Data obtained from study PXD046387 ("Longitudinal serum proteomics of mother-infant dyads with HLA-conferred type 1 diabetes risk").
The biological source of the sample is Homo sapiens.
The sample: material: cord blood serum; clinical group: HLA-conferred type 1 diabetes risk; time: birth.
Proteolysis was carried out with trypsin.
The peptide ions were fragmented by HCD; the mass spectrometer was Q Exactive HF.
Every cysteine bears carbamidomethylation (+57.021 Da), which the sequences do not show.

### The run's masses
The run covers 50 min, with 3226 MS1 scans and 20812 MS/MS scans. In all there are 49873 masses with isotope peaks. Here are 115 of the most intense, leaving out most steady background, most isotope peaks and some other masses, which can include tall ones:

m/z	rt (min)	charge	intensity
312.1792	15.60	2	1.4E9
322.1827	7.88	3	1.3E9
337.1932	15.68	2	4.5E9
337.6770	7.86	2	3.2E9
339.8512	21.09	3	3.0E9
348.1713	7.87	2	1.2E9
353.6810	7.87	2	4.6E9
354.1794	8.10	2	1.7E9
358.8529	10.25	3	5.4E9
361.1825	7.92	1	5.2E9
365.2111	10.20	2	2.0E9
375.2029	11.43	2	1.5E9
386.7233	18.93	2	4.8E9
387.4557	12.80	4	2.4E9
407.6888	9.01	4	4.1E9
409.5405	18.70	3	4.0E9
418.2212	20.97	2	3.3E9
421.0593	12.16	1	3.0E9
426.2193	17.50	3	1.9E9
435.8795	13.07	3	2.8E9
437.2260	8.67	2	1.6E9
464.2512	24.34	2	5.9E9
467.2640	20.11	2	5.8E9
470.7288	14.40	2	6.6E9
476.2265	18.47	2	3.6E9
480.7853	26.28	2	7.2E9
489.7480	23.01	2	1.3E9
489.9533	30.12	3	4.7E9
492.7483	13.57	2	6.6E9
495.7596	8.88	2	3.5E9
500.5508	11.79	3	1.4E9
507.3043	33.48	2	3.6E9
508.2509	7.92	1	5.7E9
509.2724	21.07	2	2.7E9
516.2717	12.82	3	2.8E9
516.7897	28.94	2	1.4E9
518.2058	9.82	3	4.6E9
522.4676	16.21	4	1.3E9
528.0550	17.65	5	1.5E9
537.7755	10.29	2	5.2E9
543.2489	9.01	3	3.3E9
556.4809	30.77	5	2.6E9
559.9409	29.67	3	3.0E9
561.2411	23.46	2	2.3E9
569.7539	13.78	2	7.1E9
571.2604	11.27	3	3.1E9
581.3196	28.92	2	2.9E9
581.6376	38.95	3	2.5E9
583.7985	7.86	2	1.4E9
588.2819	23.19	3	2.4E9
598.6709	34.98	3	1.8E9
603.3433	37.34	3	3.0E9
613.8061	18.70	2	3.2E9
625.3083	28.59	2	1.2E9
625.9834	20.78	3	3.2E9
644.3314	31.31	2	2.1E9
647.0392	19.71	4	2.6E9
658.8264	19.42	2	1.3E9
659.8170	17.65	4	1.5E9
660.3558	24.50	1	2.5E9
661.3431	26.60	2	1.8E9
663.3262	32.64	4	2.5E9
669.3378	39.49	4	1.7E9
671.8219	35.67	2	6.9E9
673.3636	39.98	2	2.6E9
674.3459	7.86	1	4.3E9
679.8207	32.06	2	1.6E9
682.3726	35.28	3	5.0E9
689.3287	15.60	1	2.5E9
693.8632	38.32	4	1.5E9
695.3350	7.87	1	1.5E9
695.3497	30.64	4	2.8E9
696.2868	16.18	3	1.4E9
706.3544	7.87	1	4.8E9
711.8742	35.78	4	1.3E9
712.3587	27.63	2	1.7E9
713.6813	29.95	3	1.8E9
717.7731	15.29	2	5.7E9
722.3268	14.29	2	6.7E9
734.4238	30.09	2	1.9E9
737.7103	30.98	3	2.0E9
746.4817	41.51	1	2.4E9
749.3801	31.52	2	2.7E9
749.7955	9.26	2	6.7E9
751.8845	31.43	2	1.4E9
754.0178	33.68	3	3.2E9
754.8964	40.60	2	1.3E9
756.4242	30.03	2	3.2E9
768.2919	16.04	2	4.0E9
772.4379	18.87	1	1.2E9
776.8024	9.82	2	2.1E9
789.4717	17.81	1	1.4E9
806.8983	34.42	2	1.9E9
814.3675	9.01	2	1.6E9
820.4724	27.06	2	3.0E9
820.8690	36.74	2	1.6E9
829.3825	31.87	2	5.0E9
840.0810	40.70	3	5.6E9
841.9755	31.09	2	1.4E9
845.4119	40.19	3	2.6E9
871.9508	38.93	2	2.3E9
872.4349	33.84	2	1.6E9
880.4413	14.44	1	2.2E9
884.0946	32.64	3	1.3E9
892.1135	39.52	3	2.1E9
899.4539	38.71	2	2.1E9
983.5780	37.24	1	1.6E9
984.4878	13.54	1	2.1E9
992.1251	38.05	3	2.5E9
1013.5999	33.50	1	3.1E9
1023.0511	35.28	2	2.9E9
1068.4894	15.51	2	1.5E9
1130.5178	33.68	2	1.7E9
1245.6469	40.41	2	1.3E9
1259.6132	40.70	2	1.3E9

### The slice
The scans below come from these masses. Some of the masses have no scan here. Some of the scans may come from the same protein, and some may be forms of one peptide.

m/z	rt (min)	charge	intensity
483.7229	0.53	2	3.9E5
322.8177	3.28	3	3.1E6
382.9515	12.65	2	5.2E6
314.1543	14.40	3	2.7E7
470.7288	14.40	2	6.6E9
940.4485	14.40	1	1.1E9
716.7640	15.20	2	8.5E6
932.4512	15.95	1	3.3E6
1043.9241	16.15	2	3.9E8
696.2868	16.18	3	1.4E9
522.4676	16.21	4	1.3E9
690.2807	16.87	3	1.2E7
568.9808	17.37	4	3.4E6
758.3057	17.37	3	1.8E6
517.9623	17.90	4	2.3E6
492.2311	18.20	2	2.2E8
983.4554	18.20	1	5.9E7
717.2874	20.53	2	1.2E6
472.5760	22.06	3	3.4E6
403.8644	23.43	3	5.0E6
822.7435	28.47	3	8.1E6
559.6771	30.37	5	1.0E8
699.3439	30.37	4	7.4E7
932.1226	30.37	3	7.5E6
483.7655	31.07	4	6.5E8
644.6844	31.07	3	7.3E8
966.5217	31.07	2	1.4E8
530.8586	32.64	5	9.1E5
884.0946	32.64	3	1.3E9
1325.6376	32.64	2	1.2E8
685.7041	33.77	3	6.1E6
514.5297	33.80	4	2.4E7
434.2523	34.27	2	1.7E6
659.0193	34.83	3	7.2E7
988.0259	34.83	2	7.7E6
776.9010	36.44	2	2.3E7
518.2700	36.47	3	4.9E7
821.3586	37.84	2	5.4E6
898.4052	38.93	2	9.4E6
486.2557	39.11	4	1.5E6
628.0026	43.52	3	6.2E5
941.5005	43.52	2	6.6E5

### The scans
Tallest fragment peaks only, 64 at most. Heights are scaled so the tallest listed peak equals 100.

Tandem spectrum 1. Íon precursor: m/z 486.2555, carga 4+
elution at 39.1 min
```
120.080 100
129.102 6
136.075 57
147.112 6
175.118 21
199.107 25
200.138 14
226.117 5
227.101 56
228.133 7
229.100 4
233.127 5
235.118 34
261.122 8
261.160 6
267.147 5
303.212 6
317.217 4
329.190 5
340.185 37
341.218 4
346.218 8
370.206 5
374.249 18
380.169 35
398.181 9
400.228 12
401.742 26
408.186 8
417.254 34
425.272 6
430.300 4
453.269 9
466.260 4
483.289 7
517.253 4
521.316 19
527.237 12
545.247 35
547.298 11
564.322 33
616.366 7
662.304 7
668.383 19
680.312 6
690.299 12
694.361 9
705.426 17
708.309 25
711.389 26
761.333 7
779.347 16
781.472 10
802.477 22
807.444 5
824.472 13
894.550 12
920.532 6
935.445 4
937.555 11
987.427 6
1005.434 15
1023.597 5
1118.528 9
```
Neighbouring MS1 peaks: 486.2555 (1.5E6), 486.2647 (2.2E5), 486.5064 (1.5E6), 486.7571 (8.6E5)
Assignment: HPYFYAPELLFFAK[Carbamyl]R, 0.90
Source protein: Albumin (ALB, P02768)
Interpreted peaks: 120.080 (F immonium), 136.075 (Y immonium), 175.118 (y1), 199.107 (PE-CO internal), 227.101 (PE internal), 233.127 (PY-CO internal), 235.118 (b2), 261.122 (PY internal), 261.160 (LF internal), 329.190 (y2-NH3), 340.185 (PEL internal), 346.218 (y2), 380.169 (b3-H2O), 398.181 (b3), 400.228 (y3-NH3), 408.186 (PYF internal), 417.254 (y3), 453.269 (PELL internal), 517.253 (a4), 527.237 (b4-H2O), 545.247 (b4), 547.298 (y4-NH3), 564.322 (y4), 680.312 (a5), 690.299 (b5-H2O), 694.361 (y5-NH3), 708.309 (b5), 711.389 (y5), 761.333 (b6-H2O), 779.347 (b6), 807.444 (y6-NH3), 824.472 (y6), 920.532 (y7-NH3), 937.555 (y7), 987.427 (b8-H2O), 1005.434 (b8), 1118.528 (b9)

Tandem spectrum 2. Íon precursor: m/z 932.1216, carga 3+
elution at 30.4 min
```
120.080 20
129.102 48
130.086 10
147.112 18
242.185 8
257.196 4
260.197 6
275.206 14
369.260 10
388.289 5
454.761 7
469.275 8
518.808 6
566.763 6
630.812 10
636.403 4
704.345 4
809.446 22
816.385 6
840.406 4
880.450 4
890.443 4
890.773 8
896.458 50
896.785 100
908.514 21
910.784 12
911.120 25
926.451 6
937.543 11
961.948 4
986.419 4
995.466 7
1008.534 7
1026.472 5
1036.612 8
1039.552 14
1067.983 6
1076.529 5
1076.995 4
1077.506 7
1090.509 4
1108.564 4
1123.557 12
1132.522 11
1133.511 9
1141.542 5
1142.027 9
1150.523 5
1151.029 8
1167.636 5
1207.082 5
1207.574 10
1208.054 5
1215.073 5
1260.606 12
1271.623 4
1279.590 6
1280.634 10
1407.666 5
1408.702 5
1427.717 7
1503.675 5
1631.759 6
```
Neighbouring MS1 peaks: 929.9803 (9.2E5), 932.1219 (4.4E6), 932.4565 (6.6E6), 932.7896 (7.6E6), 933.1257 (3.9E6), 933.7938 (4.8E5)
Assignment: LVRPEVDVM[Oxidation]CTAFHDNEETFLKK, 0.99
Source protein: Albumin (ALB, P02768)
Interpreted peaks: 120.080 (F immonium), 129.102 (y1-H2O), 130.086 (y1-NH3), 147.112 (y1), 257.196 (y2-H2O), 275.206 (y2), 369.260 (b3), 388.289 (y3), 454.761 (b8(2+)), 630.812 (y10(2+)), 636.403 (y5), 704.345 (y11(2+)), 809.446 (b7), 908.514 (b8), 910.784 (prec-CH4SO(3+)), 911.120 (prec-CH4SO(3+) M+1), 926.451 (prec-NH3(3+)), 1008.534 (y8), 1123.557 (y9), 1260.606 (y10)

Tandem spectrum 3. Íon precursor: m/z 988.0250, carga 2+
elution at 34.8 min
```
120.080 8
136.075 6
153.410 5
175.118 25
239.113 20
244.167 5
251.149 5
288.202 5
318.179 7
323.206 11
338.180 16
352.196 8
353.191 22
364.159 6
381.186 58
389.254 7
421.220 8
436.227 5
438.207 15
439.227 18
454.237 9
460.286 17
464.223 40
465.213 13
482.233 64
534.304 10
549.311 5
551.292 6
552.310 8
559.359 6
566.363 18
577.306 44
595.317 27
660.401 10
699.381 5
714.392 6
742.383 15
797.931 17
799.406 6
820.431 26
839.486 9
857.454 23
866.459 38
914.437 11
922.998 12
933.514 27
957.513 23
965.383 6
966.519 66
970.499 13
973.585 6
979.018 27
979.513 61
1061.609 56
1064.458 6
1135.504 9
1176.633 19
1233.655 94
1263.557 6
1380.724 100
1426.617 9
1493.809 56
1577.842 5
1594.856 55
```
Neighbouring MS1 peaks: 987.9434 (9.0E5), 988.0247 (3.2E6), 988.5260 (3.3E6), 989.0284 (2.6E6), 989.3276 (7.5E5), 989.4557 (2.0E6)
Assignment: [Carbamyl]-SLHTLFGDKLCTVATLR, 0.90
Source protein: Albumin (ALB, P02768)
Interpreted peaks: 120.080 (F immonium), 175.118 (y1), 239.113 (HT internal), 251.149 (LH internal), 288.202 (y2), 318.179 (LFG internal), 352.196 (LHT internal), 353.191 (a3), 381.186 (b3), 454.237 (a4), 460.286 (y4), 464.223 (b4-H2O), 482.233 (b4), 559.359 (y5), 577.306 (b5-H2O), 595.317 (b5), 660.401 (y6), 714.392 (a6), 742.383 (b6), 797.931 (y14(2+)), 799.406 (b7), 820.431 (y7), 857.454 (y15-H2O(2+)), 866.459 (y15(2+)), 914.437 (b8), 922.998 (y16(2+)), 933.514 (y8), 979.018 (prec-H2O(2+)), 979.513 (prec-NH3(2+)), 1061.609 (y9), 1176.633 (y10), 1233.655 (y11), 1380.724 (y12), 1493.809 (y13), 1577.842 (y14-NH3), 1594.856 (y14)

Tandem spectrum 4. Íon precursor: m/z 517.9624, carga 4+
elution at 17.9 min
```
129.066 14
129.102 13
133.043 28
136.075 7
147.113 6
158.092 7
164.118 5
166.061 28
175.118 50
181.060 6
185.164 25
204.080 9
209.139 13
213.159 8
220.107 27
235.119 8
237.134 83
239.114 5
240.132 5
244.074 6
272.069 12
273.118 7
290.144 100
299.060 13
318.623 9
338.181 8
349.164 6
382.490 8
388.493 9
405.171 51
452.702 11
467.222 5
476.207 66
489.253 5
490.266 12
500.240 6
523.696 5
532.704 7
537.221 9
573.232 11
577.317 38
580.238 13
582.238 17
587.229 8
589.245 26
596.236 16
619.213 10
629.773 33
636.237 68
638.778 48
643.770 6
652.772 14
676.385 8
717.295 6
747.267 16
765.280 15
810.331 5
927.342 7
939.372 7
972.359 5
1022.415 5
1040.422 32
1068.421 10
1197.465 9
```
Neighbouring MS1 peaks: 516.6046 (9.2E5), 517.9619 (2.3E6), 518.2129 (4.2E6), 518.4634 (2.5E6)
Assignment: VHTECCHGD[Dehydrated]LLECADDR, 0.80
Source protein: Albumin (ALB, P02768), if the peptide is right
Interpreted peaks: 133.043 (C(cam) immonium), 158.092 (y1-NH3), 175.118 (y1), 209.139 (a2), 237.134 (b2), 239.114 (HT internal), 273.118 (y2-NH3), 290.144 (y2), 318.623 (y5(2+)), 338.181 (b3), 405.171 (y3), 467.222 (b4), 476.207 (y4), 587.229 (b10-H2O(2+)), 596.236 (b10(2+)), 619.213 (y5-NH3), 636.237 (y5), 643.770 (b11-H2O(2+)), 652.772 (b11(2+)), 717.295 (b12(2+)), 747.267 (y6-H2O), 765.280 (y6)

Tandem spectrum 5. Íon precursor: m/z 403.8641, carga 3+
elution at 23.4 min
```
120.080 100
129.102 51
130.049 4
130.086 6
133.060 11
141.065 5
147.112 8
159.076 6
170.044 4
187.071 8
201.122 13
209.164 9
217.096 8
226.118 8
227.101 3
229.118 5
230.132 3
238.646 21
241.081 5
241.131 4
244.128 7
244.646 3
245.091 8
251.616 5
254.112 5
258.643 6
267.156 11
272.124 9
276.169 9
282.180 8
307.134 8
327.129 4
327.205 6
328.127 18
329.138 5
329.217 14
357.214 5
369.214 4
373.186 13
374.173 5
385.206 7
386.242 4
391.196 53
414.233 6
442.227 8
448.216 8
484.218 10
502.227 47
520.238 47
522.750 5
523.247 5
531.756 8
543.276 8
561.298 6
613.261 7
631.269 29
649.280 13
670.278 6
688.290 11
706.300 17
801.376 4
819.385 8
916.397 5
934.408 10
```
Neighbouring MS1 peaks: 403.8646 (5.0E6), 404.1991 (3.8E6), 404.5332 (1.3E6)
Assignment: FKDLGEEN[Ammonia-loss]FK, 0.70
Source protein: Albumin (ALB, P02768), if the peptide is right
Interpreted peaks: 120.080 (F immonium), 129.102 (y1-H2O), 130.086 (y1-NH3), 147.112 (y1), 159.076 (GE-CO internal), 187.071 (GE internal), 201.122 (DL-CO internal), 217.096 (N[Ammonia-loss]F-CO internal), 229.118 (DL internal), 244.128 (b4-NH3(2+)), 245.091 (N[Ammonia-loss]F internal), 251.616 (y4-H2O(2+)), 276.169 (b2), 357.214 (KDL internal), 373.186 (b3-H2O), 374.173 (b3-NH3), 391.196 (b3), 414.233 (KDLG internal), 502.227 (y4-H2O), 520.238 (y4), 522.750 (y9-H2O(2+)), 523.247 (y9-NH3(2+)), 531.756 (y9(2+)), 561.298 (b5), 631.269 (y5-H2O), 649.280 (y5), 688.290 (y6-H2O), 706.300 (y6), 801.376 (b7-H2O), 819.385 (b7), 916.397 (b8), 934.408 (y8)

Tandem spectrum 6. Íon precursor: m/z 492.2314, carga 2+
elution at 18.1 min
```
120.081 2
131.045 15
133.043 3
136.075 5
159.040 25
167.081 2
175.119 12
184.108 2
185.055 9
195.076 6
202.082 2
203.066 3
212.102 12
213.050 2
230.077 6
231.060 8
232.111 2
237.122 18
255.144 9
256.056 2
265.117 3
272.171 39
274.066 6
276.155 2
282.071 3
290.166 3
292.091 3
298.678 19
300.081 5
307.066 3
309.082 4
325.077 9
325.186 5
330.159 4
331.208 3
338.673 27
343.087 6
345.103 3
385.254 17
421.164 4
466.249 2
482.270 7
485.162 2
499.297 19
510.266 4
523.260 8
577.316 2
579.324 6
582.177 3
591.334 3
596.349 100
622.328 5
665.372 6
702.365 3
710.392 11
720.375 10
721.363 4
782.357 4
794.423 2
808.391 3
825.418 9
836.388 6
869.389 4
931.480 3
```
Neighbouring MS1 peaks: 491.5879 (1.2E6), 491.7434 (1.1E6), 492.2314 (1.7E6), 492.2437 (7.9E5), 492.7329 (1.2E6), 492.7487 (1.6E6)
Assignment: [Carbamyl]-DDNPNLPR, 0.90
Source protein: Albumin (ALB, P02768)
Interpreted peaks: 131.045 (a1), 159.040 (b1), 175.119 (y1), 184.108 (NP-CO internal), 202.082 (DN-CO internal), 212.102 (NP internal), 230.077 (DN internal), 255.144 (y2-NH3), 256.056 (b2-H2O), 272.171 (y2), 274.066 (b2), 290.166 (y5-NH3(2+)), 298.678 (y5(2+)), 325.186 (PNL internal), 385.254 (y3), 482.270 (y4-NH3), 485.162 (b4), 499.297 (y4), 579.324 (y5-NH3), 582.177 (b5-NH3), 596.349 (y5), 710.392 (y6), 808.391 (y7-NH3), 825.418 (y7)

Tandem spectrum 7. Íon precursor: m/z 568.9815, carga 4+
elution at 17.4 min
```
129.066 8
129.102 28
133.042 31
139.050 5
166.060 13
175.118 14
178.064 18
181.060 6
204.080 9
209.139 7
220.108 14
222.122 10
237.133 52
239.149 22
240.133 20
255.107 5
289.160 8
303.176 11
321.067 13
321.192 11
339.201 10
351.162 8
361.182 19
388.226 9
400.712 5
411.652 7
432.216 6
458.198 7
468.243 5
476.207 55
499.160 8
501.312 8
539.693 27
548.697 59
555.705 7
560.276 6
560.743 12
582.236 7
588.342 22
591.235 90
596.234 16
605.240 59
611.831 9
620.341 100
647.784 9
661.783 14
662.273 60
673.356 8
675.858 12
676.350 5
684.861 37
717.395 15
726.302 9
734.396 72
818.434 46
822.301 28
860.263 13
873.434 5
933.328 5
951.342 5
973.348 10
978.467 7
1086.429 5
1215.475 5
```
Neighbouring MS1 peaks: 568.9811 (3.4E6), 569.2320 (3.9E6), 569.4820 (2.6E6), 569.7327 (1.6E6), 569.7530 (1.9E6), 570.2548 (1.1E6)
Assignment: VHTECCHGDLLECADDRAD, 0.99
Source protein: Albumin (ALB, P02768)
Interpreted peaks: 133.042 (C(cam) immonium), 209.139 (a2), 237.133 (b2), 321.067 (CC internal), 361.182 (y3), 411.652 (y7(2+)), 458.198 (y4-H2O), 476.207 (y4), 539.693 (b9-H2O(2+)), 548.697 (b9(2+)), 591.235 (y5), 596.234 (b10-H2O(2+)), 605.240 (b10(2+)), 661.783 (b11(2+)), 662.273 (y6), 726.302 (b12(2+)), 822.301 (y7), 933.328 (y8-H2O), 951.342 (y8)

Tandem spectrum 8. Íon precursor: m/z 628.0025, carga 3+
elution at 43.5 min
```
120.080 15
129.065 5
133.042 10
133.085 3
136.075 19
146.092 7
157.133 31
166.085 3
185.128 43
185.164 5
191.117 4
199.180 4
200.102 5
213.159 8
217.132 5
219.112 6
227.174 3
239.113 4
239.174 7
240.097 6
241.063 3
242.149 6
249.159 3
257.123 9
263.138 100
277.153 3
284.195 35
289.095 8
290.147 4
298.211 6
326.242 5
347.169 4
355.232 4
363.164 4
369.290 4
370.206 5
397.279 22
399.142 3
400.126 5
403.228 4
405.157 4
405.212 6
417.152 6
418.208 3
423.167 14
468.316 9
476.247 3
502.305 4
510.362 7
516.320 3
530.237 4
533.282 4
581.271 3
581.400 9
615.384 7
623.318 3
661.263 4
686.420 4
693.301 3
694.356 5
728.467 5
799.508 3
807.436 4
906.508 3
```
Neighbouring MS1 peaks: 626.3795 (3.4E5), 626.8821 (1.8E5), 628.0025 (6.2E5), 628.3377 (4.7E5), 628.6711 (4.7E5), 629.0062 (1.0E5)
Assignment: ALVLIAFAQYLQQCPF, 0.99
Source protein: Albumin (ALB, P02768)
Interpreted peaks: 120.080 (F immonium), 133.042 (C(cam) immonium), 136.075 (Y immonium), 157.133 (a2), 166.085 (y1), 185.128 (b2), 185.164 (LV-CO internal), 191.117 (AF-CO internal), 199.180 (LI-CO internal), 200.102 (AQ internal), 213.159 (LV internal), 219.112 (AF internal), 227.174 (LI internal), 242.149 (LQ internal), 249.159 (YL-CO internal), 257.123 (QQ internal), 263.138 (y2), 277.153 (YL internal), 284.195 (b3), 289.095 (QC internal), 290.147 (AFA internal), 298.211 (LIA internal), 326.242 (LVL internal), 347.169 (FAQ internal), 363.164 (AQY internal), 370.206 (LQQ internal), 397.279 (b4), 405.157 (y3-H2O), 405.212 (QYL internal), 417.152 (QQC internal), 418.208 (AFAQ internal), 423.167 (y3), 476.247 (AQYL internal), 510.362 (b5), 530.237 (LQQC internal), 581.400 (b6), 728.467 (b7), 799.508 (b8)

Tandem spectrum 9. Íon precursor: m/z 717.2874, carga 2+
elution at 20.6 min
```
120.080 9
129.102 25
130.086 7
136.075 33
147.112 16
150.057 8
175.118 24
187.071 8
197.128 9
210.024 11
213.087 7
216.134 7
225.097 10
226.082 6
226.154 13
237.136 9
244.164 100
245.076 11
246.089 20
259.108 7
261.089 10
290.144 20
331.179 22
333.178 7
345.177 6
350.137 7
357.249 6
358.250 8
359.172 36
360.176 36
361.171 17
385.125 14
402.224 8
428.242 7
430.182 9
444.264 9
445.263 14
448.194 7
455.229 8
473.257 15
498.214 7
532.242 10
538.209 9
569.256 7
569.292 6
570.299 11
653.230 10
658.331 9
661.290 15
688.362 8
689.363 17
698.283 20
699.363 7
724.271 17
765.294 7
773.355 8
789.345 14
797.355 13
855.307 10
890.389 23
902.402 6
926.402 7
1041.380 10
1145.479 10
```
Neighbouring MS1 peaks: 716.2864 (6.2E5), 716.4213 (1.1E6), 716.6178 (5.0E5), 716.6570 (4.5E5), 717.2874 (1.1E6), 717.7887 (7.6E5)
Assignment: SHCIAEVENDEM, 0.90
Source protein: Albumin (ALB, P02768)
Interpreted peaks: 150.057 (y1), 225.097 (b2), 261.089 (y2-H2O), 385.125 (b3), 498.214 (b4), 569.256 (b5), 698.283 (b6), 797.355 (b7), 926.402 (b8)

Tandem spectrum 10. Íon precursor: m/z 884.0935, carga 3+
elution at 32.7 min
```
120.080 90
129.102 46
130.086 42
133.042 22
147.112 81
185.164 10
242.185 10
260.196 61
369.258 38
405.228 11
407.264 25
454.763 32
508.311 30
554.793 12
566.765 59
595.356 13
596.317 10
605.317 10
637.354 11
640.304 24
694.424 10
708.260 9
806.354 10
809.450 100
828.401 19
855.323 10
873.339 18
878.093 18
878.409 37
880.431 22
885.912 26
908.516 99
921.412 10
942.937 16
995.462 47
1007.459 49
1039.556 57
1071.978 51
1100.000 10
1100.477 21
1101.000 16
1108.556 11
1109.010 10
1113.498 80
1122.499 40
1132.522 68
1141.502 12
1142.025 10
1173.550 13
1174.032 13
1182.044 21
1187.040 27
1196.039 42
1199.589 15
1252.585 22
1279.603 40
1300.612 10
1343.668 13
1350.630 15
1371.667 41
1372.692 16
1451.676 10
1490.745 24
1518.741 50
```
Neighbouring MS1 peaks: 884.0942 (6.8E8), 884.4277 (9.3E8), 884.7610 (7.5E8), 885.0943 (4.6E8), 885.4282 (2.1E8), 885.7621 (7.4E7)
Relative to scan 2, this peptide measures about 144.08 Da lighter. Shared peaks include that scan's b3, b7, b8, b8(2+) and y1.
Assignment: LVRPEVDVMCTAFHDNEETFLK, 0.99
Source protein: Albumin (ALB, P02768)
Interpreted peaks: 120.080 (F immonium), 129.102 (y1-H2O), 130.086 (y1-NH3), 133.042 (C(cam) immonium), 147.112 (y1), 185.164 (a2), 242.185 (y2-H2O), 260.196 (y2), 369.258 (b3), 405.228 (b7(2+)), 407.264 (y3), 454.763 (b8(2+)), 508.311 (y4), 566.765 (y9(2+)), 595.356 (b5), 637.354 (y5), 640.304 (y10(2+)), 694.424 (b6), 806.354 (y13(2+)), 809.450 (b7), 828.401 (b14(2+)), 878.093 (prec-H2O(3+)), 878.409 (prec-NH3(3+)), 880.431 (y7), 885.912 (b15(2+)), 908.516 (b8), 921.412 (y15(2+)), 942.937 (b16(2+)), 995.462 (y8), 1007.459 (b17(2+)), 1039.556 (b9), 1071.978 (b18(2+)), 1113.498 (b19-H2O(2+)), 1122.499 (b19(2+)), 1132.522 (y9), 1141.502 (y19(2+)), 1187.040 (b20-H2O(2+)), 1196.039 (b20(2+)), 1199.589 (b10), 1252.585 (b21(2+)), 1279.603 (y10), 1343.668 (a12), 1350.630 (y11), 1371.667 (b12), 1451.676 (y12), 1490.745 (a13), 1518.741 (b13)

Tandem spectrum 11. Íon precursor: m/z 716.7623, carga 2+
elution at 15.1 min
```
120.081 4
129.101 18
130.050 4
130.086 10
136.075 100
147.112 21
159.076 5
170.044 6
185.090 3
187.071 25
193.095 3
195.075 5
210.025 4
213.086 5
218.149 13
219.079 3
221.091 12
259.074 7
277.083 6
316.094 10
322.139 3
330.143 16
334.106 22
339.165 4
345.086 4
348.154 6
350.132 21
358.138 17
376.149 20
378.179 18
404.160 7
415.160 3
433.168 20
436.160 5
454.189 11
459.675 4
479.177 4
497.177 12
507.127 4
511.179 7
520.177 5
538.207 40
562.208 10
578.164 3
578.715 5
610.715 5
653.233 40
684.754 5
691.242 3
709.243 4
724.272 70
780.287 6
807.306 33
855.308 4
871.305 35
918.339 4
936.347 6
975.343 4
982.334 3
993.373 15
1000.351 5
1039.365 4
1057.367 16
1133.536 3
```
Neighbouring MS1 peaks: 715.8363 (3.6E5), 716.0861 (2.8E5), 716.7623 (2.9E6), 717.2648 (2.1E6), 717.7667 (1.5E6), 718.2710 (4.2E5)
Assignment: ET[Dehydrated]YGEM[Oxidation]ADCCAK, 0.65 / E[Dehydrated]TYGEM[Oxidation]ADCCAK, 0.25
The fragments leave the site open.
Source protein: Albumin (ALB, P02768)
Interpreted peaks (first sequence): 129.101 (y1-H2O), 130.086 (y1-NH3), 136.075 (Y immonium), 147.112 (y1), 159.076 (GE-CO internal), 185.090 (a2), 187.071 (GE internal), 193.095 (YG-CO internal), 195.075 (b2-H2O), 213.086 (b2), 218.149 (y2), 219.079 (M[Oxidation]A internal), 221.091 (YG internal), 259.074 (EM[Oxidation]-H2O internal), 277.083 (EM[Oxidation] internal), 316.094 (GEM[Oxidation]-H2O internal), 334.106 (GEM[Oxidation] internal), 348.154 (a3), 350.132 (YGE internal), 358.138 (b3-H2O), 376.149 (b3), 378.179 (y3), 404.160 (y7-CH4SO(2+)), 415.160 (b4-H2O), 433.168 (b4), 436.160 (y7(2+)), 507.127 (ADCC internal), 520.177 (y9-H2O(2+)), 538.207 (y4), 562.208 (b5), 610.715 (y10(2+)), 653.233 (y5), 691.242 (b6-H2O), 709.243 (b6), 724.272 (y6), 780.287 (b7), 807.306 (y7-CH4SO), 871.305 (y7), 936.347 (y8-CH4SO), 982.334 (y8-H2O), 993.373 (y9-CH4SO), 1000.351 (y8), 1039.365 (y9-H2O), 1057.367 (y9)

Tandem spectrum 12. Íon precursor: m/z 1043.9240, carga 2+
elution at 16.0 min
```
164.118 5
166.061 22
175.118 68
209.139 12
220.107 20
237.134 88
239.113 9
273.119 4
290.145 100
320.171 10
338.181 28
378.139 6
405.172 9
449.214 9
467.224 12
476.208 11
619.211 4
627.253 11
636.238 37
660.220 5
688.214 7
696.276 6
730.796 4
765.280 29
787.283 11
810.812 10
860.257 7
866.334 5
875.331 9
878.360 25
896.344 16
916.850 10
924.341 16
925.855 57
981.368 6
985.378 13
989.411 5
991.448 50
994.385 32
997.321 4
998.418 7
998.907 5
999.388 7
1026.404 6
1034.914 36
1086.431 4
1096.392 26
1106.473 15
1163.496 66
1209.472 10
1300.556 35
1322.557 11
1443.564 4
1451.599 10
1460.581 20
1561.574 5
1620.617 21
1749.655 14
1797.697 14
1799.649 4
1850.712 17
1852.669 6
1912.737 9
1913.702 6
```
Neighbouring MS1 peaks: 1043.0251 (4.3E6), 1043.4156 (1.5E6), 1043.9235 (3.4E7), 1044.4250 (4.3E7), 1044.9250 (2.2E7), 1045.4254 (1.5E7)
Compared with scan 7, the neutral mass is about 186.06 Da lighter. Shared peaks include scan 7's b2. Shifted by that mass: that scan's y3 to 175.118 (y1 here), y4 to 290.145 (y2 here), y5 to 405.172 (y3 here), y6 to 476.208 (y4 here), y7 to 636.238 (y5 here).
Assignment: VHTECCHGDLLECADDR, 0.99
Source protein: Albumin (ALB, P02768)
Interpreted peaks: 175.118 (y1), 209.139 (a2), 237.134 (b2), 239.113 (HT internal), 273.119 (y2-NH3), 290.145 (y2), 320.171 (b3-H2O), 338.181 (b3), 405.172 (y3), 449.214 (b4-H2O), 467.224 (b4), 476.208 (y4), 619.211 (y5-NH3), 627.253 (b5), 636.238 (y5), 730.796 (y12(2+)), 765.280 (y6), 787.283 (b6), 810.812 (y13(2+)), 866.334 (y14-H2O(2+)), 875.331 (y14(2+)), 878.360 (y7), 896.344 (a7), 916.850 (y15-H2O(2+)), 924.341 (b7), 925.855 (y15(2+)), 981.368 (b8), 985.378 (y16-H2O(2+)), 991.448 (y8), 994.385 (y16(2+)), 1034.914 (prec-H2O(2+)), 1096.392 (b9), 1106.473 (y9), 1163.496 (y10), 1209.472 (b10), 1300.556 (y11), 1322.557 (b11), 1443.564 (y12-NH3), 1451.599 (b12), 1460.581 (y12), 1620.617 (y13), 1749.655 (y14), 1797.697 (b15), 1850.712 (y15)

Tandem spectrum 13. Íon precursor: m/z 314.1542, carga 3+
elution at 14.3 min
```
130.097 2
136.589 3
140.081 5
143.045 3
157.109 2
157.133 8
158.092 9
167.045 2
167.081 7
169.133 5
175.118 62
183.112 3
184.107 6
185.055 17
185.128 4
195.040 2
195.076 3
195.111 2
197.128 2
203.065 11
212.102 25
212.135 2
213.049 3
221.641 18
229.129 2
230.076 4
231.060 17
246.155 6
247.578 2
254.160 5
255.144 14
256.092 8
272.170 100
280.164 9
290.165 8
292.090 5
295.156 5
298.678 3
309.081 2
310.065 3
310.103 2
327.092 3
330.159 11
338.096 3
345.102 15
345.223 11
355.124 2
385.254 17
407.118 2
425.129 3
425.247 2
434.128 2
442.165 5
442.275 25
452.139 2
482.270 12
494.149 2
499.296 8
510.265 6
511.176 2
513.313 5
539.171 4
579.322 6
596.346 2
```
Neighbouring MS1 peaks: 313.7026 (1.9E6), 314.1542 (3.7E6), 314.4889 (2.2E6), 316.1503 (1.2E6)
Compared with scan 6, this peptide measures about 43.01 Da lighter. Recurring here: that scan's y1, y2, y3, y4, y5 and y5(2+). Moved by the same mass: scan 6's b2 to 231.060.
Assignment: DDNPNLPR, 0.99
Source protein: Albumin (ALB, P02768)
Interpreted peaks: 136.589 (y2(2+)), 157.109 (y1-H2O), 158.092 (y1-NH3), 175.118 (y1), 184.107 (NP-CO internal), 203.065 (a2), 212.102 (NP internal), 213.049 (b2-H2O), 230.076 (DN internal), 231.060 (b2), 254.160 (y2-H2O), 255.144 (y2-NH3), 272.170 (y2), 290.165 (y5-NH3(2+)), 298.678 (y5(2+)), 327.092 (b3-H2O), 345.102 (b3), 385.254 (y3), 425.129 (b4-NH3), 482.270 (y4-NH3), 499.296 (y4), 539.171 (b5-NH3), 579.322 (y5-NH3), 596.346 (y5)

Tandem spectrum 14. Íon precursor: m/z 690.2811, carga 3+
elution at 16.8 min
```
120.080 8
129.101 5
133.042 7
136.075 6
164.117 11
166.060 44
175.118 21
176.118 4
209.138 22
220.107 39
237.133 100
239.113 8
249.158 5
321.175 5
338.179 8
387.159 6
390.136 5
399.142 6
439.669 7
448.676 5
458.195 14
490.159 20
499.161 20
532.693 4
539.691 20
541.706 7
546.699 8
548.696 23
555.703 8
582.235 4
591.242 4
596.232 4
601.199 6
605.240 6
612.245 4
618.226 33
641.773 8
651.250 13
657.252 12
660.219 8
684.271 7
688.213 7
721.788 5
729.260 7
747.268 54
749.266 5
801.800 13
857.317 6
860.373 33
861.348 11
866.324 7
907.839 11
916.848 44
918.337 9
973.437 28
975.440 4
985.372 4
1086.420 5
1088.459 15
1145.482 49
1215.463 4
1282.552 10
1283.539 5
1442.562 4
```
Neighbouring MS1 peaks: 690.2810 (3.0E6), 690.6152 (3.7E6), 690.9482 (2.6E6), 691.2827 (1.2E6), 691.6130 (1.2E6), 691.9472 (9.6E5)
Assignment: VHTECCHGDLLECAD[Dehydrated]DR, 0.45 / VHTECCHGDLLECADD[Dehydrated]R, 0.45
The fragments leave the site open.
Source protein: Albumin (ALB, P02768)
Interpreted peaks (first sequence): 133.042 (C(cam) immonium), 175.118 (y1), 209.138 (a2), 237.133 (b2), 239.113 (HT internal), 338.179 (b3), 387.159 (y3), 458.195 (y4), 539.691 (b9-H2O(2+)), 548.696 (b9(2+)), 596.232 (b10-H2O(2+)), 601.199 (y5-NH3), 605.240 (b10(2+)), 618.226 (y5), 641.773 (y11(2+)), 657.252 (y16(3+)), 684.271 (prec-H2O(3+)), 721.788 (y12(2+)), 729.260 (y6-H2O), 747.268 (y6), 801.800 (y13(2+)), 857.317 (y14-H2O(2+)), 866.324 (y14(2+)), 907.839 (y15-H2O(2+)), 916.848 (y15(2+)), 973.437 (y8), 985.372 (y16(2+)), 1088.459 (y9), 1145.482 (y10), 1282.552 (y11), 1442.562 (y12)

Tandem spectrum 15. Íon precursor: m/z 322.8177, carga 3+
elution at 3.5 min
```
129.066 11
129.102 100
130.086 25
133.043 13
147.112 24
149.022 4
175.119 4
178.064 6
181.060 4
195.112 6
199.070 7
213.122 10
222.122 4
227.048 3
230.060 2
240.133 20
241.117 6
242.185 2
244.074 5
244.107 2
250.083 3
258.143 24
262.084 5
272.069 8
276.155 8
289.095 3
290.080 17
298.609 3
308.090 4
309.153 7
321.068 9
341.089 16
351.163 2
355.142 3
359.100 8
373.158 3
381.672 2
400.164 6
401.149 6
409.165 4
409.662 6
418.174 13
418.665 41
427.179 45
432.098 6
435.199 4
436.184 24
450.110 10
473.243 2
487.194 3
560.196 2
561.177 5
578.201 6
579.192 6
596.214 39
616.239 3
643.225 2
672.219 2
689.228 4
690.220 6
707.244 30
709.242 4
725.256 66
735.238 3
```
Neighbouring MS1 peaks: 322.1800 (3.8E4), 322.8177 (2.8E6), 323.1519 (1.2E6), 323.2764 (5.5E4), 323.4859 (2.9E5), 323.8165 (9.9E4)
Assignment: IKECCEK, 0.50 / LKECCEK, 0.50
I/L variants: identical fragment masses.
Source protein: Albumin (ALB, P02768) (or a close relative)
Interpreted peaks (first sequence): 129.102 (y1-H2O), 130.086 (y1-NH3), 133.043 (C(cam) immonium), 147.112 (y1), 242.185 (b2), 258.143 (y2-H2O), 262.084 (EC-CO internal), 272.069 (EC-H2O internal), 276.155 (y2), 290.080 (EC internal), 298.609 (y4(2+)), 321.068 (CC internal), 418.174 (y3-H2O), 418.665 (y6-NH3(2+)), 427.179 (y6(2+)), 432.098 (ECC-H2O internal), 436.184 (y3), 450.110 (ECC internal), 578.201 (y4-H2O), 579.192 (y4-NH3), 596.214 (y4), 707.244 (y5-H2O), 725.256 (y5)

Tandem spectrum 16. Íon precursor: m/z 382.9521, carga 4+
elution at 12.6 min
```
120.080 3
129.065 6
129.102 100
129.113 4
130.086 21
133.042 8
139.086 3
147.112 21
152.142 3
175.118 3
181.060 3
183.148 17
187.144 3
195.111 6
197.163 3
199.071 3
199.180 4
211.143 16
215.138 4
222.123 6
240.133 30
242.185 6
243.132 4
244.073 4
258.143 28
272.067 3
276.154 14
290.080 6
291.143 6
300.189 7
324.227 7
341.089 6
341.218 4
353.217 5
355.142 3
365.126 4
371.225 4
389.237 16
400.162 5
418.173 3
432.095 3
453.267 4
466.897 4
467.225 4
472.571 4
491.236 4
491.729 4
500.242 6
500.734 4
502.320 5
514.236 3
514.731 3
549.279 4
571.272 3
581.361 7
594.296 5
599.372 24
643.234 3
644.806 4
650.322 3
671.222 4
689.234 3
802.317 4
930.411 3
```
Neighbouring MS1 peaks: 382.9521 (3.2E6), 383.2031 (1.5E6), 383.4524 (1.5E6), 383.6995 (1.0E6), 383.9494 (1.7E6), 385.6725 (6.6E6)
Assignment: LKECCE[Dehydrated]KPLLEK, 0.55 / LKE[Dehydrated]CCEKPLLEK, 0.35
The fragments leave the site open.
Source protein: Albumin (ALB, P02768)
Interpreted peaks (first sequence): 129.102 (y1-H2O), 130.086 (y1-NH3), 133.042 (C(cam) immonium), 147.112 (y1), 242.185 (b2), 258.143 (y2-H2O), 276.154 (y2), 300.189 (y5(2+)), 324.227 (PLL internal), 353.217 (b3-H2O), 371.225 (b3), 389.237 (y3), 400.162 (CE[Dehydrated]K internal), 418.173 (KEC internal), 432.095 (CCE[Dehydrated] internal), 453.267 (PLLE internal), 472.571 (y11(3+)), 502.320 (y4), 514.236 (b8(2+)), 571.272 (y9-NH3(2+)), 581.361 (y5-H2O), 599.372 (y5), 802.317 (b6), 930.411 (b7)

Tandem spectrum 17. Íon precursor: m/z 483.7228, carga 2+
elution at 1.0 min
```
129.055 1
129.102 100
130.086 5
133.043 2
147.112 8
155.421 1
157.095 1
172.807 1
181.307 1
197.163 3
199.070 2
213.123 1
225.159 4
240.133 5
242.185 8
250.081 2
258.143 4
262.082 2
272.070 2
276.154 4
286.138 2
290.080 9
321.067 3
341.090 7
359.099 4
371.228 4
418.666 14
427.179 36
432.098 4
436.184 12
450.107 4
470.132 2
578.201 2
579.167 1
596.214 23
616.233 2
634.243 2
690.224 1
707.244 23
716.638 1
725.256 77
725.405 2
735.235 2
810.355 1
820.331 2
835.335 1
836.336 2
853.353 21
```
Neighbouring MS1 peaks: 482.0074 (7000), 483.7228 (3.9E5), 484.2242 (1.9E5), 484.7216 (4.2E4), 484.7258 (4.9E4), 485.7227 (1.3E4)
Assignment: IKECCEK, 0.50 / LKECCEK, 0.50
I/L variants: identical fragment masses.
Source protein: Albumin (ALB, P02768) (or a close relative)
Interpreted peaks (first sequence): 129.102 (y1-H2O), 130.086 (y1-NH3), 133.043 (C(cam) immonium), 147.112 (y1), 225.159 (b2-NH3), 242.185 (b2), 258.143 (y2-H2O), 262.082 (EC-CO internal), 272.070 (EC-H2O internal), 276.154 (y2), 290.080 (EC internal), 321.067 (CC internal), 371.228 (b3), 418.666 (y6-NH3(2+)), 427.179 (y6(2+)), 432.098 (ECC-H2O internal), 436.184 (y3), 450.107 (ECC internal), 578.201 (y4-H2O), 596.214 (y4), 707.244 (y5-H2O), 725.256 (y5), 820.331 (b6), 835.335 (y6-H2O), 853.353 (y6)

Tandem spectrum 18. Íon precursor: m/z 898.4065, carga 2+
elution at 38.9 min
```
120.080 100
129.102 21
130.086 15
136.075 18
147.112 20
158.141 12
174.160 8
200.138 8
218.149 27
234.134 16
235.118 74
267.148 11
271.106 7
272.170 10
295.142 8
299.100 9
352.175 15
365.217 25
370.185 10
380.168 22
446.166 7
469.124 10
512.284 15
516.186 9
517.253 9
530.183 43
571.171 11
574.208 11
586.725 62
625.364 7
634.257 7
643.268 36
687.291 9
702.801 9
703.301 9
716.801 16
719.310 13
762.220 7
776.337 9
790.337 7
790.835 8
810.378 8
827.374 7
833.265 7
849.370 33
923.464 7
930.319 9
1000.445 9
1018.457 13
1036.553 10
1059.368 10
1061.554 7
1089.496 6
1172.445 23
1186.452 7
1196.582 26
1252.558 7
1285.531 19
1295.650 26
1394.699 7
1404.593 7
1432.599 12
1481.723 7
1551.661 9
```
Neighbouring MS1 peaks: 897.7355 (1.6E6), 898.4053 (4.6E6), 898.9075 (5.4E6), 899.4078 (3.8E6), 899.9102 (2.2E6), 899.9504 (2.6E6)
Assignment: HPYFYAPELLFFAK plus an iron(III) ion in place of three protons (+52.911 Da), site not determined, 0.40
Source protein: Albumin (ALB, P02768), if the peptide is right
Interpreted peaks: 120.080 (F immonium), 129.102 (y1-H2O), 130.086 (y1-NH3), 136.075 (Y immonium), 147.112 (y1), 200.138 (y2-H2O), 218.149 (y2), 235.118 (b2), 365.217 (y3), 370.185 (a3), 380.168 (b3-H2O), 512.284 (y4), 625.364 (y5)

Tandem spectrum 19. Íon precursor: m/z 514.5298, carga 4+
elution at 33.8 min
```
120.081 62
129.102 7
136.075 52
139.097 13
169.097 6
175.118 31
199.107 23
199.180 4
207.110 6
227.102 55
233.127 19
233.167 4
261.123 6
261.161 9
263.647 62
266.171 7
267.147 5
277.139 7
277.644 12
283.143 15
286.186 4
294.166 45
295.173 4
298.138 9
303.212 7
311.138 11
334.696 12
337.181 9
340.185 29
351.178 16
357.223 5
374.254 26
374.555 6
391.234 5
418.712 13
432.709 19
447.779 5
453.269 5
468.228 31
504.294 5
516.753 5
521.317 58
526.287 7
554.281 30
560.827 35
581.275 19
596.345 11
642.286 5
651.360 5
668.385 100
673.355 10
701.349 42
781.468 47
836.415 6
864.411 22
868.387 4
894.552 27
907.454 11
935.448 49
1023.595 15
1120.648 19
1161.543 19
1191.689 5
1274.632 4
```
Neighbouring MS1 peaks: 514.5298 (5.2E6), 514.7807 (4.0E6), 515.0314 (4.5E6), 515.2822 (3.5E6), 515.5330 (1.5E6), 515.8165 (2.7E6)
Assignment: RHPYFYAPELLFFAKR, 0.99
Source protein: Albumin (ALB, P02768)
Interpreted peaks: 120.081 (F immonium), 136.075 (Y immonium), 169.097 (AP internal), 175.118 (y1), 199.107 (PE-CO internal), 227.102 (PE internal), 233.127 (PY-CO internal), 261.123 (PY internal), 261.161 (y4(2+)), 266.171 (a2), 277.139 (b2-NH3), 277.644 (b4(2+)), 283.143 (YF-CO internal), 286.186 (y2-NH3), 294.166 (b2), 298.138 (APE internal), 303.212 (y2), 311.138 (YF internal), 334.696 (y5(2+)), 340.185 (PEL internal), 351.178 (b5(2+)), 357.223 (y3-NH3), 391.234 (y6(2+)), 432.709 (b6(2+)), 447.779 (y7(2+)), 453.269 (PELL internal), 468.228 (b7(2+)), 504.294 (y4-NH3), 516.753 (b8(2+)), 521.317 (y4), 526.287 (a4), 554.281 (b4), 560.827 (y9(2+)), 581.275 (b9(2+)), 596.345 (y10(2+)), 642.286 (PYFYA internal), 651.360 (y5-NH3), 668.385 (y5), 673.355 (a5), 701.349 (b5), 781.468 (y6), 836.415 (a6), 864.411 (b6), 894.552 (y7), 907.454 (a7), 935.448 (b7), 1023.595 (y8), 1120.648 (y9), 1161.543 (b9), 1191.689 (y10), 1274.632 (b10)

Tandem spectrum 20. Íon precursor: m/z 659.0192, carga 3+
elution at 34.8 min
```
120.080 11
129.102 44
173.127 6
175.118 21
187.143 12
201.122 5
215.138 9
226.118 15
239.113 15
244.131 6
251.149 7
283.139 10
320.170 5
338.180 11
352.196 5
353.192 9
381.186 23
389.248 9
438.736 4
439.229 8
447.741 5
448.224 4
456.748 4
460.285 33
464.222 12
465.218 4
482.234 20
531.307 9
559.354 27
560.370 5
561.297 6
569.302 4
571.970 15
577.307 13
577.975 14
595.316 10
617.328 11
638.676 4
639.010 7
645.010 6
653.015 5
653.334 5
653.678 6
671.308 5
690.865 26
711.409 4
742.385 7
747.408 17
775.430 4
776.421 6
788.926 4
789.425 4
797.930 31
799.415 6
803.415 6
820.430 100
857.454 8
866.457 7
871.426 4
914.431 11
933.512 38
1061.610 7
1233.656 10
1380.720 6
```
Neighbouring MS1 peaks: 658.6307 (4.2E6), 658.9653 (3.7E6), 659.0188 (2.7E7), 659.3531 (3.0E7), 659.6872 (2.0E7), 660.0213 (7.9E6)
Same neutral mass as scan 3, at another charge and at about the same time. Shared peaks include that scan's y5, y7, y8, y9, y11, y12, y14(2+) and y15(2+).
Assignment: [Carbamyl]-SLHTLFGDKLCTVATLR, 0.90
Source protein: Albumin (ALB, P02768)
Interpreted peaks: 120.080 (F immonium), 173.127 (TV-CO internal), 175.118 (y1), 187.143 (TL-CO internal), 201.122 (TV internal), 215.138 (TL internal), 226.118 (b2-H2O), 239.113 (HT internal), 244.131 (b2), 251.149 (LH internal), 352.196 (LHT internal), 353.192 (a3), 381.186 (b3), 389.248 (y3), 460.285 (y4), 464.222 (b4-H2O), 482.234 (b4), 531.307 (y9(2+)), 559.354 (y5), 569.302 (b10-H2O(2+)), 577.307 (b5-H2O), 577.975 (y15(3+)), 595.316 (b5), 617.328 (y11(2+)), 653.015 (prec-H2O(3+)), 653.334 (prec-NH3(3+)), 690.865 (y12(2+)), 742.385 (b6), 747.408 (y13(2+)), 788.926 (y14-H2O(2+)), 789.425 (y14-NH3(2+)), 797.930 (y14(2+)), 799.415 (b7), 820.430 (y7), 857.454 (y15-H2O(2+)), 866.457 (y15(2+)), 914.431 (b8), 933.512 (y8), 1061.610 (y9), 1233.656 (y11), 1380.720 (y12)

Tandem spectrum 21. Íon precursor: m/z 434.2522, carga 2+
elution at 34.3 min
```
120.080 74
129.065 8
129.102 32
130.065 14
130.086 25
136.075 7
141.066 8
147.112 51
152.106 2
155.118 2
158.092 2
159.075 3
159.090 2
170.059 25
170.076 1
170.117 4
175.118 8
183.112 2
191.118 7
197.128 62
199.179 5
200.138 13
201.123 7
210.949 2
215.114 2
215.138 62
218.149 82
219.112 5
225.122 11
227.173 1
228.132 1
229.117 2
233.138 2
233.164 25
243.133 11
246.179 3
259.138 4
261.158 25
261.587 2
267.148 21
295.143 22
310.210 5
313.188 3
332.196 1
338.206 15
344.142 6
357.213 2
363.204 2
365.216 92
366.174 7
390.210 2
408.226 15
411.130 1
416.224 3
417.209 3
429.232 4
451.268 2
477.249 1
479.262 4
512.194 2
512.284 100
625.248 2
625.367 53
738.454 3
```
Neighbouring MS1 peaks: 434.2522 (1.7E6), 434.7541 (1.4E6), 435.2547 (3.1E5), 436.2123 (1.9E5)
Assignment: ELLFFAK, 0.99
Source protein: Albumin (ALB, P02768)
Interpreted peaks: 120.080 (F immonium), 129.102 (y1-H2O), 130.086 (y1-NH3), 147.112 (y1), 191.118 (FA-CO internal), 199.179 (LL-CO internal), 200.138 (y2-H2O), 201.123 (y2-NH3), 215.138 (a2), 218.149 (y2), 219.112 (FA internal), 225.122 (b2-H2O), 227.173 (LL internal), 233.164 (LF-CO internal), 243.133 (b2), 261.158 (LF internal), 267.148 (FF-CO internal), 295.143 (FF internal), 313.188 (y5(2+)), 338.206 (b3-H2O), 365.216 (y3), 408.226 (LFF internal), 479.262 (LFFA internal), 512.284 (y4), 625.367 (y5), 738.454 (y6)

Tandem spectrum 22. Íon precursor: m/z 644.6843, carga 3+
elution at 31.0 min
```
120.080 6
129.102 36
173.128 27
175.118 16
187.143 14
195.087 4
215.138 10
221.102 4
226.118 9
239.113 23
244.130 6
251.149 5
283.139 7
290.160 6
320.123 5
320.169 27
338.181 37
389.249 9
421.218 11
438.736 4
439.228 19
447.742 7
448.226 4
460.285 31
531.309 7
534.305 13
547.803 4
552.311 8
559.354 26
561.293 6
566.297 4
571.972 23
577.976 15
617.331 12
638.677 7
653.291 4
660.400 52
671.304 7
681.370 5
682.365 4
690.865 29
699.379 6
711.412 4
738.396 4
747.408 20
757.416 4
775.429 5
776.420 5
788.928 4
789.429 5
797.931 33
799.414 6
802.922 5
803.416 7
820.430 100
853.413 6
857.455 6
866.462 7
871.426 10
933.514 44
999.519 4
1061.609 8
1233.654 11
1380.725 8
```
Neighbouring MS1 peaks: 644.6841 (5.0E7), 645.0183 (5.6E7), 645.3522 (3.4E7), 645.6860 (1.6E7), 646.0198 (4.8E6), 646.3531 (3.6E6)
Compared with scan 3, the neutral mass is about 43.00 Da lighter. Recurring here: that scan's y6, y7, y8, y9, y11, y12, y14(2+) and y15(2+). Moved by the same mass: scan 3's b3 to 338.181, b4 to 439.228, b5 to 552.311, b6 to 699.379, b8 to 871.426.
Assignment: SLHTLFGDKLCTVATLR, 0.99
Source protein: Albumin (ALB, P02768)
Interpreted peaks: 120.080 (F immonium), 173.128 (a2), 175.118 (y1), 187.143 (TL-CO internal), 215.138 (TL internal), 221.102 (HT-H2O internal), 239.113 (HT internal), 244.130 (DK internal), 251.149 (LH internal), 320.123 (FGD internal), 320.169 (b3-H2O), 338.181 (b3), 389.249 (y3), 421.218 (b4-H2O), 439.228 (b4), 460.285 (y4), 531.309 (y9(2+)), 534.305 (b5-H2O), 547.803 (b10-H2O(2+)), 552.311 (b5), 559.354 (y5), 577.976 (y15(3+)), 617.331 (y11(2+)), 638.677 (prec-H2O(3+)), 660.400 (y6), 681.370 (b6-H2O), 690.865 (y12(2+)), 699.379 (b6), 738.396 (b7-H2O), 747.408 (y13(2+)), 788.928 (y14-H2O(2+)), 789.429 (y14-H2O(2+) M+1), 797.931 (y14(2+)), 820.430 (y7), 853.413 (b8-H2O), 857.455 (y15-H2O(2+)), 866.462 (y15(2+)), 871.426 (b8), 933.514 (y8), 999.519 (b9), 1061.609 (y9), 1233.654 (y11), 1380.725 (y12)

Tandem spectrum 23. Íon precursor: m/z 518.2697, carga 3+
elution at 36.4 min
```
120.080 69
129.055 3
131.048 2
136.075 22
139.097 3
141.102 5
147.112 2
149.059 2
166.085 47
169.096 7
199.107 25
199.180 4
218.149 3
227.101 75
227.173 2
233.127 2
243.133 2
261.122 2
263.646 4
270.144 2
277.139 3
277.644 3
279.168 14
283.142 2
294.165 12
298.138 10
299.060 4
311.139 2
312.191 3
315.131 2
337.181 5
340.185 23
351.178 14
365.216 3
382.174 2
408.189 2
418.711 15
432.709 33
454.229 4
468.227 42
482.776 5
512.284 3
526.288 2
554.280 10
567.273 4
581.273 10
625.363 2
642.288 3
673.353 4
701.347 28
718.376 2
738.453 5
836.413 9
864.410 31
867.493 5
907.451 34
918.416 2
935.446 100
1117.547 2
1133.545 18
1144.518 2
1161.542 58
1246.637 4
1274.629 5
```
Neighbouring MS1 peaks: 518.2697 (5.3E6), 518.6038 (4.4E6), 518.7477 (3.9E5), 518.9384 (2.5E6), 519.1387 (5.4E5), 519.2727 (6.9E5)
Relative to scan 19, the neutral mass is about 502.30 Da lighter. Shared peaks include that scan's b5(2+), b6, b6(2+), b7, b7(2+), b9, b9(2+) and b10. Moved by the same mass: scan 19's y5 to 166.085 (y1 here), y6 to 279.168 (y2 here).
Assignment: RHPYFYAPELLF, 0.99
Source protein: Albumin (ALB, P02768)
Interpreted peaks: 120.080 (F immonium), 136.075 (Y immonium), 141.102 (AP-CO internal), 166.085 (y1), 169.096 (AP internal), 199.107 (PE-CO internal), 199.180 (LL-CO internal), 227.101 (PE internal), 227.173 (LL internal), 233.127 (PY-CO internal), 243.133 (EL internal), 261.122 (PY internal), 277.139 (b2-NH3), 277.644 (b4(2+)), 279.168 (y2), 283.142 (YF-CO internal), 294.165 (b2), 298.138 (APE internal), 311.139 (YF internal), 340.185 (PEL internal), 351.178 (b5(2+)), 382.174 (FYA internal), 408.189 (PYF internal), 432.709 (b6(2+)), 468.227 (b7(2+)), 526.288 (a4), 554.280 (b4), 581.273 (b9(2+)), 642.288 (PYFYA internal), 673.353 (a5), 701.347 (b5), 836.413 (a6), 864.410 (b6), 907.451 (a7), 918.416 (b7-NH3), 935.446 (b7), 1133.545 (a9), 1144.518 (b9-NH3), 1161.542 (b9), 1246.637 (a10), 1274.629 (b10)

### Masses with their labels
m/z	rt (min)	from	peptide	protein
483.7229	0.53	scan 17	IKECCEK (I or L uncertain)	ALB (or a close relative)
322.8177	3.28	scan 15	IKECCEK (I or L uncertain)	ALB (or a close relative)
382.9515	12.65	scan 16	LKECCE[Dehydrated]KPLLEK (site uncertain)	ALB
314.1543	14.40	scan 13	DDNPNLPR	ALB
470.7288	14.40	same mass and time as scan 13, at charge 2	DDNPNLPR	ALB
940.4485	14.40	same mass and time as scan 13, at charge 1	DDNPNLPR	ALB
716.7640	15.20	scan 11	ET[Dehydrated]YGEM[Oxidation]ADCCAK (site uncertain)	ALB
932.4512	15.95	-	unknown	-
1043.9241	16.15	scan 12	VHTECCHGDLLECADDR	ALB
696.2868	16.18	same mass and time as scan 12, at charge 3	VHTECCHGDLLECADDR	ALB
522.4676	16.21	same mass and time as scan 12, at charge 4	VHTECCHGDLLECADDR	ALB
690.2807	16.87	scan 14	VHTECCHGDLLECAD[Dehydrated]DR (site uncertain)	ALB
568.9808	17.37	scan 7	VHTECCHGDLLECADDRAD	ALB
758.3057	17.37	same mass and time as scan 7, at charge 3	VHTECCHGDLLECADDRAD	ALB
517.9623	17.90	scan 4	VHTECCHGD[Dehydrated]LLECADDR (uncertain)	ALB, if the peptide is right
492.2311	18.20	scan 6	[Carbamyl]-DDNPNLPR	ALB
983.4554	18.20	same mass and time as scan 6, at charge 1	[Carbamyl]-DDNPNLPR	ALB
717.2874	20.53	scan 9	SHCIAEVENDEM	ALB
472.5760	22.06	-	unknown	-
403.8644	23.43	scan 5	FKDLGEEN[Ammonia-loss]FK (uncertain)	ALB, if the peptide is right
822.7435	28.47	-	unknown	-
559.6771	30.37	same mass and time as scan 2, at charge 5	LVRPEVDVM[Oxidation]CTAFHDNEETFLKK	ALB
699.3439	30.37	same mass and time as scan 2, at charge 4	LVRPEVDVM[Oxidation]CTAFHDNEETFLKK	ALB
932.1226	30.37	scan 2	LVRPEVDVM[Oxidation]CTAFHDNEETFLKK	ALB
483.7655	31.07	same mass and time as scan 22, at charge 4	SLHTLFGDKLCTVATLR	ALB
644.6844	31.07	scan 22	SLHTLFGDKLCTVATLR	ALB
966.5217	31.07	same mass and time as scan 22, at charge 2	SLHTLFGDKLCTVATLR	ALB
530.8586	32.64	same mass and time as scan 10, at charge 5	LVRPEVDVMCTAFHDNEETFLK	ALB
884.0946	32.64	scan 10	LVRPEVDVMCTAFHDNEETFLK	ALB
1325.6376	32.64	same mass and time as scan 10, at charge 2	LVRPEVDVMCTAFHDNEETFLK	ALB
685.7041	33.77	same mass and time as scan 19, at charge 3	RHPYFYAPELLFFAKR	ALB
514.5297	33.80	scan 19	RHPYFYAPELLFFAKR	ALB
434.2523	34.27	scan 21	ELLFFAK	ALB
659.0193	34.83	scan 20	[Carbamyl]-SLHTLFGDKLCTVATLR	ALB
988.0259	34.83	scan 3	[Carbamyl]-SLHTLFGDKLCTVATLR	ALB
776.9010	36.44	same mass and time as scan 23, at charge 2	RHPYFYAPELLF	ALB
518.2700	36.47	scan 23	RHPYFYAPELLF	ALB
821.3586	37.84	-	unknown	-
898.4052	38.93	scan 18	HPYFYAPELLFFAK, carrying an iron(III) ion in place of three protons (+52.911 Da) at an undetermined site (only a guess)	ALB, if the peptide is right
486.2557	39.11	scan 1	HPYFYAPELLFFAK[Carbamyl]R	ALB
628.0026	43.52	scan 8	ALVLIAFAQYLQQCPF	ALB
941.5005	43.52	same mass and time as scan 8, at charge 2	ALVLIAFAQYLQQCPF	ALB

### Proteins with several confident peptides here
- Scans 1, 2, 3, 6, 7, 8, 9, 10, 11, 12, 13, 14, 15, 16, 17, 19, 20, 21, 22 and 23: 15 peptides of Albumin (ALB, P02768). These scans cover residues 45-60, 89-117, 131-161, 169-184, 265-283 and 299-322 of its 609 residues. 1 of the peptides could also come from a close relative. Scans 4, 5 and 18 may belong here too.